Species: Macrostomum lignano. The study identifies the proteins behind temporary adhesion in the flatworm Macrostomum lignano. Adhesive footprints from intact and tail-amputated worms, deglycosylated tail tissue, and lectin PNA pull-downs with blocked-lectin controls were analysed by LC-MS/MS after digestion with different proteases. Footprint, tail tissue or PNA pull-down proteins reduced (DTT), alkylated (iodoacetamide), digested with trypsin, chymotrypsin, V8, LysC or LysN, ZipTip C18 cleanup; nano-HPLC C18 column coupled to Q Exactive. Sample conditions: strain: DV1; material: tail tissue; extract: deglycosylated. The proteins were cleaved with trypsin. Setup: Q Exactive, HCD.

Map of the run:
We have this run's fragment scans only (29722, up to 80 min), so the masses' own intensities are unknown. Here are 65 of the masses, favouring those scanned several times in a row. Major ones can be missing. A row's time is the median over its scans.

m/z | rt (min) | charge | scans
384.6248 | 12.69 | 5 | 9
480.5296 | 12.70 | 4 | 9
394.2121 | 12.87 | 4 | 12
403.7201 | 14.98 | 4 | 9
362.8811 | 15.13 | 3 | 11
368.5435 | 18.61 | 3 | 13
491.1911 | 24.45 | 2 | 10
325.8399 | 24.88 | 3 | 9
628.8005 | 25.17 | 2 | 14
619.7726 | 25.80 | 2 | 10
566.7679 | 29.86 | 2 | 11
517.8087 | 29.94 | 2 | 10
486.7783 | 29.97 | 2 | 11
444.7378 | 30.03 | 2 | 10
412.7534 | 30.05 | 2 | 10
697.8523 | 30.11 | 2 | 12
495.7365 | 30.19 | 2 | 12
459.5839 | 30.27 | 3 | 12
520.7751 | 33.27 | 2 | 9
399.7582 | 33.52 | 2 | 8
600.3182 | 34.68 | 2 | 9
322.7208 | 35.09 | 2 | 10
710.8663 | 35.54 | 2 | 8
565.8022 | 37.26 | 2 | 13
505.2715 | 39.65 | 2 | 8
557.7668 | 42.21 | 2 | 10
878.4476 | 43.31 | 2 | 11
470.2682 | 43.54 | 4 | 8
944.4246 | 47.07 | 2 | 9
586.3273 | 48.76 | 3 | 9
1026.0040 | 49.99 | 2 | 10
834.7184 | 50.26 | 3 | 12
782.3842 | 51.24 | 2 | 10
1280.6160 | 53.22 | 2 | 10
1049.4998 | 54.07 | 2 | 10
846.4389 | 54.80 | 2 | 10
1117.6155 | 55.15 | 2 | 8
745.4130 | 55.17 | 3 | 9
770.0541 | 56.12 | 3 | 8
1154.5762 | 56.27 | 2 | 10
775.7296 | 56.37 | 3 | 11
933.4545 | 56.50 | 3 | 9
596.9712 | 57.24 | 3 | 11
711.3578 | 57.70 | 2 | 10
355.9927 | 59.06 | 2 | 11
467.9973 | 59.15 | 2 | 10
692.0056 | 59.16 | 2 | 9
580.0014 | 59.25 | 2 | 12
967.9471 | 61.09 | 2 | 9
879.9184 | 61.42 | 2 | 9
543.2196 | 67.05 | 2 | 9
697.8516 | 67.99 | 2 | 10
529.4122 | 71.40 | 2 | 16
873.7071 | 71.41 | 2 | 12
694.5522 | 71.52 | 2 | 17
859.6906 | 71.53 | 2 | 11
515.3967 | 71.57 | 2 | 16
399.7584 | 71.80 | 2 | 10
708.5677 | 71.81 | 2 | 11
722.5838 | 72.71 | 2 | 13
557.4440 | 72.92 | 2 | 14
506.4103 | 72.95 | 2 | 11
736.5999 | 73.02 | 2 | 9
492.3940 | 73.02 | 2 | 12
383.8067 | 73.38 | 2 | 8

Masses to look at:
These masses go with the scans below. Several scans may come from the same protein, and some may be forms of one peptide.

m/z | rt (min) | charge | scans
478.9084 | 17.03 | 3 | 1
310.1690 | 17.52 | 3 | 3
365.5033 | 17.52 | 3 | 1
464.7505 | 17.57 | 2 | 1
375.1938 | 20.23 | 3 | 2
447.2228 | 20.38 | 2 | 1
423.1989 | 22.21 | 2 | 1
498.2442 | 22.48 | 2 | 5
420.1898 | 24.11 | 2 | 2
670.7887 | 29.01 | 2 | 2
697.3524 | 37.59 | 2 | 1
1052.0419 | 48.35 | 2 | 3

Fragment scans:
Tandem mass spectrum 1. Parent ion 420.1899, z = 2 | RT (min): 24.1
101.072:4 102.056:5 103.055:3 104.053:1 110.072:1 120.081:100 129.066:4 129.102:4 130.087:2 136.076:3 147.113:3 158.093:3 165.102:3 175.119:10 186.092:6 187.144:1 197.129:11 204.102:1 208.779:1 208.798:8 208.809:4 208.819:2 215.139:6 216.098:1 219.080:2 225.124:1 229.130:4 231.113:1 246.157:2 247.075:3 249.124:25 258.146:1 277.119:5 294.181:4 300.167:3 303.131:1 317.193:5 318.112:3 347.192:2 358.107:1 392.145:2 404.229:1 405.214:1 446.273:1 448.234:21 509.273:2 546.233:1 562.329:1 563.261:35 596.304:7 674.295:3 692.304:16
Peak assignments: {"immonium E": 102.06, "immonium M": 104.05, "immonium F": 120.08, "y(1)-NH3": 158.09, "y(1)": 175.12, "int. DM-CO": 219.08, "y(2)-NH3": 229.13, "y(2)": 246.16, "int. DM": 247.08, "a(2)": 249.12, "b(2)": 277.12, "y(3)-NH3": 300.17, "y(3)": 317.19, "int. DMA": 318.11, "b(3)": 392.15, "y(4)": 448.23, "y(5)-NH3": 546.23, "y(5)": 563.26, "y(6)-H2O": 674.30, "y(6)": 692.30}
Rank 1: FEDMAAR
Estimated probability: 0.99

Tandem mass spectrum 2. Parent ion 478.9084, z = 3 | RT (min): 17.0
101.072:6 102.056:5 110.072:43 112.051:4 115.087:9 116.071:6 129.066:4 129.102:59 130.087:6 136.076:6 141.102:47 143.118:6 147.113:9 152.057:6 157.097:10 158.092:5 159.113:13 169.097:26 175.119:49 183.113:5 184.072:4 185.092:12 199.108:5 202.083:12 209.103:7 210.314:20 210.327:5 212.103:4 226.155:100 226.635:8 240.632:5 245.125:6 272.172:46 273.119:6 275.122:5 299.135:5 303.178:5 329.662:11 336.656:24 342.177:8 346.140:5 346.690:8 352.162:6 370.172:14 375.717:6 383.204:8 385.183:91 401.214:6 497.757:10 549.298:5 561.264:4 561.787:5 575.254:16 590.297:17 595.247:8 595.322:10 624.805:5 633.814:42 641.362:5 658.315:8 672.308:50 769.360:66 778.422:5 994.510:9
Peak assignments: {"int. GA-CO": 101.07, "int. GA": 129.07, "a(2)": 141.10, "int. PS-CO": 157.10, "y(1)-NH3": 158.09, "b(2)": 169.10, "y(1)": 175.12, "int. SGG-H2O": 184.07, "int. PS": 185.09, "int. SGG": 202.08, "int. PGG": 212.10, "int. PK": 226.16, "y(2)-NH3": 273.12, "int. PSGG": 299.14, "y(7)^2+": 336.66, "a(5)": 342.18, "b(5)-H2O": 352.16, "b(5)": 370.17, "y(8)^2+": 385.18, "y(10)^2+": 497.76, "y(12)^2+": 561.79, "y(6)": 575.25, "y(13)^2+": 590.30, "y(14)-H2O^2+": 624.81, "y(14)^2+": 633.81, "y(7)": 672.31, "y(8)": 769.36, "y(10)": 994.51}
Rank 1: APSGGAPKPPGGGNDR
Estimated probability: 0.99

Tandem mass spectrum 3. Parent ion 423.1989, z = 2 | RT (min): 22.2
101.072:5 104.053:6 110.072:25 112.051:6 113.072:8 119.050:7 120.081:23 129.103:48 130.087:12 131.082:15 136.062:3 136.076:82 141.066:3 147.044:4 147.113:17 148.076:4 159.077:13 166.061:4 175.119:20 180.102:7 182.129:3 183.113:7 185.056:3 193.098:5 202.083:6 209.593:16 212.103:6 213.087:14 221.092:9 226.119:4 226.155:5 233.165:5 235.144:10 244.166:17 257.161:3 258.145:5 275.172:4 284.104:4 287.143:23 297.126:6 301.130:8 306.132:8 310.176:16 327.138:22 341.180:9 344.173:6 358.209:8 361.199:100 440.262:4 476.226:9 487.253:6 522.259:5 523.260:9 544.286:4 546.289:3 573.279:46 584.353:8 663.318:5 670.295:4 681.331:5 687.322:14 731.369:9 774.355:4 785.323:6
Peak assignments: {"a(2)": 131.08, "b(2)-H2O": 141.07, "b(2)": 159.08, "y(1)": 175.12, "y(4)^2+": 287.14, "y(2)-NH3": 344.17, "y(2)": 361.20, "y(3)": 476.23, "y(4)": 573.28, "y(5)-NH3": 670.30, "y(5)": 687.32, "y(6)": 774.36}
Rank 1: ASNPDWR
Estimated probability: 0.99

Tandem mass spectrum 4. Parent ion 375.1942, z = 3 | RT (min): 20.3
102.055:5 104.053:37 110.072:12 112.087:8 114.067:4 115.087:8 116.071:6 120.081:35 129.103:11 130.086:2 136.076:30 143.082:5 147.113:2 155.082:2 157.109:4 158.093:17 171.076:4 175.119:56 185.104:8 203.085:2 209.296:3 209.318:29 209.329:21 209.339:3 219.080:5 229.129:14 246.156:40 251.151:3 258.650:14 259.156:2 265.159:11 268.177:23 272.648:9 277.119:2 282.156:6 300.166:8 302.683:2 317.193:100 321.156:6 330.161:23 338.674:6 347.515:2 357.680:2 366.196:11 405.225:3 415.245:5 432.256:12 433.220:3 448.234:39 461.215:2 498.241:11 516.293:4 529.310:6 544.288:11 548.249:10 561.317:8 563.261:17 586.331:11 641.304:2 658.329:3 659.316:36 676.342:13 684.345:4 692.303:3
Compared with scan 1, this peptide measures about 284.20 Da heavier. Shared peaks include that scan's y(1), y(2), y(3), y(4), y(5) and y(6). Moved by the same mass: scan 1's b(2) to 561.32 (b(4) here), b(3) to 676.34 (b(5) here).
Peak assignments: {"immonium E": 102.06, "immonium M": 104.05, "immonium R-NH3": 112.09, "int. AA-CO": 115.09, "immonium F": 120.08, "int. AA": 143.08, "y(1)-H2O": 157.11, "y(1)-NH3": 158.09, "y(1)": 175.12, "int. MA": 203.09, "y(2)-NH3": 229.13, "y(2)": 246.16, "b(2)-NH3": 268.18, "b(4)-NH3^2+": 272.65, "int. FE": 277.12, "y(3)-NH3": 300.17, "y(3)": 317.19, "b(5)-NH3^2+": 330.16, "b(5)^2+": 338.67, "b(3)-NH3": 415.25, "int. RFE": 433.22, "y(4)": 448.23, "y(8)^2+": 498.24, "b(4)-NH3": 544.29, "int. RFED": 548.25, "b(4)": 561.32, "y(5)": 563.26, "b(5)-H2O": 658.33, "b(5)-NH3": 659.32, "b(5)": 676.34, "y(6)": 692.30}
Rank 1: KRFEDMAAR
Estimated probability: 0.99

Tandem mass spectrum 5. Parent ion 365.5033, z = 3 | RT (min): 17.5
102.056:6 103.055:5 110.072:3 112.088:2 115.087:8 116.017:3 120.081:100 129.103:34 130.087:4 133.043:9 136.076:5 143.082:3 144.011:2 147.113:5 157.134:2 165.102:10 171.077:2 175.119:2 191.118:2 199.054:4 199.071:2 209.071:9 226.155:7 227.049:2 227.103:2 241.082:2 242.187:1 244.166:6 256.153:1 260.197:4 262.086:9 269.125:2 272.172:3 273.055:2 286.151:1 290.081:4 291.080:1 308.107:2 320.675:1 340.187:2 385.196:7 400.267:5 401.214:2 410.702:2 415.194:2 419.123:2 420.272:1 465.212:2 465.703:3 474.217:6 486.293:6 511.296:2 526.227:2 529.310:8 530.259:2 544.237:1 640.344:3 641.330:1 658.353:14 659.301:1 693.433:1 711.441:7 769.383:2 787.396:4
Peak assignments: {"immonium E": 102.06, "immonium R-NH3": 112.09, "immonium F": 120.08, "y(1)-H2O": 129.10, "y(1)-NH3": 130.09, "immonium C(cam)": 133.04, "y(1)": 147.11, "y(2)-H2O": 226.16, "y(2)": 244.17, "y(4)-H2O^2+": 256.15, "int. C(cam)E-CO": 262.09, "int. ER": 286.15, "int. C(cam)E": 290.08, "b(2)": 308.11, "y(5)-H2O^2+": 320.68, "y(6)-H2O^2+": 385.20, "y(3)": 400.27, "int. EER": 415.19, "int. C(cam)EE": 419.12, "y(7)-H2O^2+": 465.21, "y(7)-NH3^2+": 465.70, "y(7)^2+": 474.22, "y(4)-H2O": 511.30, "y(4)": 529.31, "int. EEER": 544.24, "y(5)-H2O": 640.34, "y(5)-NH3": 641.33, "y(5)": 658.35, "y(6)-H2O": 769.38, "y(6)": 787.40}
Rank 1: FC(cam)EEERPK
Estimated probability: 0.99

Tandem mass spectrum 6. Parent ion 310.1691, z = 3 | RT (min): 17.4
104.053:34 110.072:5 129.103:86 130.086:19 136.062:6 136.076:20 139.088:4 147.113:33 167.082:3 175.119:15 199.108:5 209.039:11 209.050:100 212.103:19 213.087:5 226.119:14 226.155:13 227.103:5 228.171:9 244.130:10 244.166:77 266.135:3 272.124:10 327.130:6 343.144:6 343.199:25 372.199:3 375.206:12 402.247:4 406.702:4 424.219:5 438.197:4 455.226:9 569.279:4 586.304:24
Peak assignments: {"immonium M": 104.05, "y(1)-H2O": 129.10, "y(1)-NH3": 130.09, "y(1)": 147.11, "y(2)-H2O": 226.16, "b(2)": 228.17, "y(2)": 244.17, "int. DPN": 327.13, "int. PNM": 343.14, "b(3)": 343.20, "y(3)": 375.21, "y(7)-NH3^2+": 406.70, "int. KDPN": 455.23, "y(5)-NH3": 569.28, "y(5)": 586.30}
Rank 1: VKDPNMPK
Estimated probability: 0.98

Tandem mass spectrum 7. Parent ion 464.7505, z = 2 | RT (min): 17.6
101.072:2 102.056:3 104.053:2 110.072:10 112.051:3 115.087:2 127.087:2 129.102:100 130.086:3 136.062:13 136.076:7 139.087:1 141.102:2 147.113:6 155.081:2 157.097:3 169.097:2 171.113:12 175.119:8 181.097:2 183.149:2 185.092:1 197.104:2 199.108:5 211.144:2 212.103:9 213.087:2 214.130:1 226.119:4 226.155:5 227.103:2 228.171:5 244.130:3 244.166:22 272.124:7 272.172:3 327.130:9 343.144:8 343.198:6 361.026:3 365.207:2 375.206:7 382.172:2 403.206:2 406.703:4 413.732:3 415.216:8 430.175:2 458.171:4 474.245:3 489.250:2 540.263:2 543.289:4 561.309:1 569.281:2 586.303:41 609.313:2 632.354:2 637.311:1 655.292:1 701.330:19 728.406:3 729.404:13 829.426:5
Same neutral mass as scan 6, at another charge and at about the same time. Recurring here: that scan's b(2), b(3), y(1), y(2), y(3) and y(5).
Peak assignments: {"immonium M": 104.05, "y(1)-H2O": 129.10, "y(1)-NH3": 130.09, "y(1)": 147.11, "b(2)-NH3": 211.14, "y(2)-H2O": 226.16, "b(2)": 228.17, "y(2)": 244.17, "int. DPN": 327.13, "int. PNM": 343.14, "b(3)": 343.20, "y(3)": 375.21, "y(7)-NH3^2+": 406.70, "y(7)^2+": 415.22, "int. DPNM": 458.17, "y(4)": 489.25, "y(5)-NH3": 569.28, "y(5)": 586.30, "y(6)": 701.33, "y(7)": 829.43}
Rank 1: VKDPNMPK
Estimated probability: 0.99

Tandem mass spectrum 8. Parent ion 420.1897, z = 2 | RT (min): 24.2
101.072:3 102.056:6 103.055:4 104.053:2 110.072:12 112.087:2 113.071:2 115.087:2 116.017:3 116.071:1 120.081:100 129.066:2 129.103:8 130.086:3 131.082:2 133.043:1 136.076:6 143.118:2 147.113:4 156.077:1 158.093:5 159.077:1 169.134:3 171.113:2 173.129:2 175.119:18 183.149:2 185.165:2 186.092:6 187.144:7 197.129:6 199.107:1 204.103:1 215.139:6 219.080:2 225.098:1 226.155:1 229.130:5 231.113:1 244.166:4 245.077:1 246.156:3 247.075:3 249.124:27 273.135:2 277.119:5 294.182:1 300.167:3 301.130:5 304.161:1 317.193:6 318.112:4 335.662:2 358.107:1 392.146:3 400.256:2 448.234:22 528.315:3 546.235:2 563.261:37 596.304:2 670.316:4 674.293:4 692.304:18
Same precursor as scan 1 and at about the same time. The peaks in common include scan 1's b(2), b(3), y(1), y(2), y(3), y(4), y(5) and y(6).
Peak assignments: {"immonium E": 102.06, "immonium M": 104.05, "immonium R-NH3": 112.09, "immonium F": 120.08, "y(1)-NH3": 158.09, "y(1)": 175.12, "int. DM-CO": 219.08, "y(2)-NH3": 229.13, "int. ED": 245.08, "y(2)": 246.16, "int. DM": 247.08, "a(2)": 249.12, "b(2)": 277.12, "y(3)-NH3": 300.17, "y(3)": 317.19, "int. DMA": 318.11, "b(3)": 392.15, "y(4)": 448.23, "y(5)-NH3": 546.24, "y(5)": 563.26, "y(6)-H2O": 674.29, "y(6)": 692.30}
Rank 1: FEDMAAR
Estimated probability: 0.99

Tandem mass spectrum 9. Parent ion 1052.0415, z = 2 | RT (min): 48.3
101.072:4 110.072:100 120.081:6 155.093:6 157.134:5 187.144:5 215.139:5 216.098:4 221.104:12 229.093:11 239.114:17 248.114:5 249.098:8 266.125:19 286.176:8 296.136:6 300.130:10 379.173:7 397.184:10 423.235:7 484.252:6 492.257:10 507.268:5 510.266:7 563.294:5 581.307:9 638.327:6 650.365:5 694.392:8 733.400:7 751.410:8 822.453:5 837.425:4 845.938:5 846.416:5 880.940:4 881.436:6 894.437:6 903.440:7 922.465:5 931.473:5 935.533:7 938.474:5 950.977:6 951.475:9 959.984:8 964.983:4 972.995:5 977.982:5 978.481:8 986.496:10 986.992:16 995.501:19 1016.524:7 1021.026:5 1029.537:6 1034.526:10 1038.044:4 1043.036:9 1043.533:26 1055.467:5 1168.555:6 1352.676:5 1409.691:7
Peak assignments: {"immonium Q": 101.07, "y(3)": 379.17, "b(5)": 484.25, "b(6)-H2O": 563.29, "b(6)": 581.31, "y(8)-H2O": 903.44, "y(9)": 978.48}
Rank 1: VQAANPTWRVGDVAKEM(ox)GR at M+2
Estimated probability: 0.45
Also possible: THTGEKAVRVAASASGAFADR at M+1 - 0.05; none of these - 0.50

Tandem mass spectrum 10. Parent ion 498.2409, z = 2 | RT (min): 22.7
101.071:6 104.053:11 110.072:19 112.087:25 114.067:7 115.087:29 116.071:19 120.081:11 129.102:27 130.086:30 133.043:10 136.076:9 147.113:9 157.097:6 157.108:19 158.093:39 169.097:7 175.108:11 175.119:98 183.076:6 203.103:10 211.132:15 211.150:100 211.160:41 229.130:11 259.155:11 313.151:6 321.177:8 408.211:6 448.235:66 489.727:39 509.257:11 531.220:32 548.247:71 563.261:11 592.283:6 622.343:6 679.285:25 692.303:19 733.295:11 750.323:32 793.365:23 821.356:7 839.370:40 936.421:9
Compared with scan 4, this peptide measures about 128.09 Da lighter. Recurring here: that scan's y(1), y(4), y(5) and y(6). Shifted by that mass: scan 4's b(5) to 548.25 (b(4) here).
Peak assignments: {"immonium M": 104.05, "immonium R-NH3": 112.09, "immonium F": 120.08, "y(1)-H2O": 157.11, "y(1)-NH3": 158.09, "y(1)": 175.12, "y(2)-NH3": 229.13, "y(4)": 448.24, "p-NH3^2+": 489.73, "b(4)-NH3": 531.22, "b(4)": 548.25, "y(5)": 563.26, "b(5)": 679.29, "y(6)": 692.30, "b(6)-NH3": 733.30, "b(6)": 750.32, "a(7)": 793.37, "b(7)": 821.36, "y(7)": 839.37}
Rank 1: RFEDMAAR
Estimated probability: 0.99

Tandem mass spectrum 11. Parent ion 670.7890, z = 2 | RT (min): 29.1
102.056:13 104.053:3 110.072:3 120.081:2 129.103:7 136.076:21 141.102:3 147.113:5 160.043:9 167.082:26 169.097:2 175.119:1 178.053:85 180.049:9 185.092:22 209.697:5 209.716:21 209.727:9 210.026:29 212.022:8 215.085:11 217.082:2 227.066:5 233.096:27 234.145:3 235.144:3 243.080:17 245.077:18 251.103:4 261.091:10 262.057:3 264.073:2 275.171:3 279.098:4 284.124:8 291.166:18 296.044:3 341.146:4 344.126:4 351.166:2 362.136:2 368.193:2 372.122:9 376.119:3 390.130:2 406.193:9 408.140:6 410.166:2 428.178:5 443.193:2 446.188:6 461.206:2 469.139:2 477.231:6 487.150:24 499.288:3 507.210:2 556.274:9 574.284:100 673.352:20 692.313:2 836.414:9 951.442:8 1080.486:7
Peak assignments: {"a(1)": 102.06, "immonium M": 104.05, "y(1)-H2O": 129.10, "immonium Y": 136.08, "int. PA-CO": 141.10, "y(1)": 147.11, "int. PA": 169.10, "int. ED-CO": 217.08, "int. ED-H2O": 227.07, "a(2)": 233.10, "y(2)": 234.15, "b(2)-H2O": 243.08, "int. ED": 245.08, "int. DY-CO": 251.10, "b(2)": 261.09, "int. DY": 279.10, "int. PAD": 284.12, "y(3)": 291.17, "int. PADG": 341.15, "a(3)": 362.14, "b(3)-H2O": 372.12, "int. MED": 376.12, "b(3)": 390.13, "y(4)": 406.19, "int. EDY": 408.14, "int. PADGS": 428.18, "y(5)": 477.23, "b(4)-H2O": 487.15, "int. EDYV": 507.21, "y(6)-H2O": 556.27, "y(6)": 574.28, "y(7)": 673.35, "y(8)": 836.41, "y(9)": 951.44, "y(10)": 1080.49}
Rank 1: EMEDYVPADGSK
Estimated probability: 0.99

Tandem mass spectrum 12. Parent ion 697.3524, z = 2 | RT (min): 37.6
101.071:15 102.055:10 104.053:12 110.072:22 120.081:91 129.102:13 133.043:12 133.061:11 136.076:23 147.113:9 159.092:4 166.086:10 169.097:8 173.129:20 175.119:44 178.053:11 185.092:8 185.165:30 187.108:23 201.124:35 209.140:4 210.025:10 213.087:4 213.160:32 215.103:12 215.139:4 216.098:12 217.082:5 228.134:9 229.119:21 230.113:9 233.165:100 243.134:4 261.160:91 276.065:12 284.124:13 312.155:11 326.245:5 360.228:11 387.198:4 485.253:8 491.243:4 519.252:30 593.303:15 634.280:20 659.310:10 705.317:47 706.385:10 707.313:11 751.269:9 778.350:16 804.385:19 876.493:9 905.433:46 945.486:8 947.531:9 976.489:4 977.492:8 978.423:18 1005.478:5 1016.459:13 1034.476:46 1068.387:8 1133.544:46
Peak assignments: {"immonium Q": 101.07, "immonium E": 102.06, "immonium F": 120.08, "int. TV-CO": 173.13, "y(1)": 175.12, "int. LV-CO": 185.17, "int. TV": 201.12, "int. LV": 213.16, "int. QS": 216.10, "int. SE": 217.08, "int. VE": 229.12, "a(2)": 233.17, "b(2)": 261.16, "b(3)": 360.23, "y(4)": 519.25, "y(5)": 634.28, "y(6)": 705.32, "y(7)": 804.39, "y(8)": 905.43, "y(9)-H2O": 1016.46, "y(9)": 1034.48, "y(10)": 1133.54}
Rank 1: FLVETVADQSER
Estimated probability: 0.99

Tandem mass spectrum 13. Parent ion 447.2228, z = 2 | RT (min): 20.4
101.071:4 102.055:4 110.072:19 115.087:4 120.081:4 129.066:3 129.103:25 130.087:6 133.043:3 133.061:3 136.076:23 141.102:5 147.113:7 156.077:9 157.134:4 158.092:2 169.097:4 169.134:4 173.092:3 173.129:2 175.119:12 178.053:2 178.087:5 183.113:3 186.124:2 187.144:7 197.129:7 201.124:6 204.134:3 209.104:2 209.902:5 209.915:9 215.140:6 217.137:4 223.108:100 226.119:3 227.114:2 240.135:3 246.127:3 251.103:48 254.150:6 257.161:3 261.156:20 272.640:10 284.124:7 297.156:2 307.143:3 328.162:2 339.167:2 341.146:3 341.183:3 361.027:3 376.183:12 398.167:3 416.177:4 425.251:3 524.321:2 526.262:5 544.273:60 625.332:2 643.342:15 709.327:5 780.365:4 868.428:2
Peak assignments: {"y(1)-H2O": 129.10, "y(1)-NH3": 130.09, "immonium Y": 136.08, "int. PA-CO": 141.10, "y(1)": 147.11, "int. PA": 169.10, "int. VP-CO": 169.13, "y(2)-H2O": 186.12, "int. VP": 197.13, "y(2)": 204.13, "a(2)": 223.11, "b(2)": 251.10, "y(3)": 261.16, "y(6)^2+": 272.64, "int. PAD": 284.12, "int. PADG": 341.15, "y(4)": 376.18, "int. PADGG": 398.17, "y(6)-H2O": 526.26, "y(6)": 544.27, "y(7)-H2O": 625.33, "y(7)": 643.34}
Rank 1: SYVPADGGK
Estimated probability: 0.99

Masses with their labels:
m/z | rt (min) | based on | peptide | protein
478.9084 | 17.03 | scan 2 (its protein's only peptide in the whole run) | APSGGAPKPPGGGNDR | WH2 domain-containing protein (A0A1I8IKH5) (rests on one peptide)
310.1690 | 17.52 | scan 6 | VKDPNMPK | G_PROTEIN_RECEP_F3_4 domain-containing protein (A0A1I8IAE5)
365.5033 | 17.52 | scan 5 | FC(cam)EEERPK | G_PROTEIN_RECEP_F3_4 domain-containing protein (A0A1I8IAE5)
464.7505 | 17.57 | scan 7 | VKDPNMPK | G_PROTEIN_RECEP_F3_4 domain-containing protein (A0A1I8IAE5)
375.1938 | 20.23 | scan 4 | KRFEDMAAR | G_PROTEIN_RECEP_F3_4 domain-containing protein (A0A1I8IAE5)
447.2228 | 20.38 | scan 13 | SYVPADGGK | a variant or close relative of G_PROTEIN_RECEP_F3_4 domain-containing protein (A0A1I8IAE5)
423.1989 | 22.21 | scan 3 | ASNPDWR | G_PROTEIN_RECEP_F3_4 domain-containing protein (A0A1I8IAE5)
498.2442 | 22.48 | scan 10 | RFEDMAAR | G_PROTEIN_RECEP_F3_4 domain-containing protein (A0A1I8IAE5)
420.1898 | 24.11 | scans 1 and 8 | FEDMAAR | G_PROTEIN_RECEP_F3_4 domain-containing protein (A0A1I8IAE5)
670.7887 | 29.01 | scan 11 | EMEDYVPADGSK | G_PROTEIN_RECEP_F3_4 domain-containing protein (A0A1I8IAE5)
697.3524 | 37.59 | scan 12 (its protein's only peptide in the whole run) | FLVETVADQSER | ANK_REP_REGION domain-containing protein (A0A1I8GKI4) (rests on one peptide)
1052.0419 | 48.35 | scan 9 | VQAANPTWRVGDVAKEM(ox)GR at M+2 (only a guess) | a variant or close relative of G_PROTEIN_RECEP_F3_4 domain-containing protein (A0A1I8IAE5), if the peptide is right

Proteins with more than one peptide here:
- Scans 1, 3, 4, 5, 6, 7, 8, 10, 11 and 13: 8 peptides of G_PROTEIN_RECEP_F3_4 domain-containing protein (A0A1I8IAE5) or of its close relatives. Scan 9 may belong here too.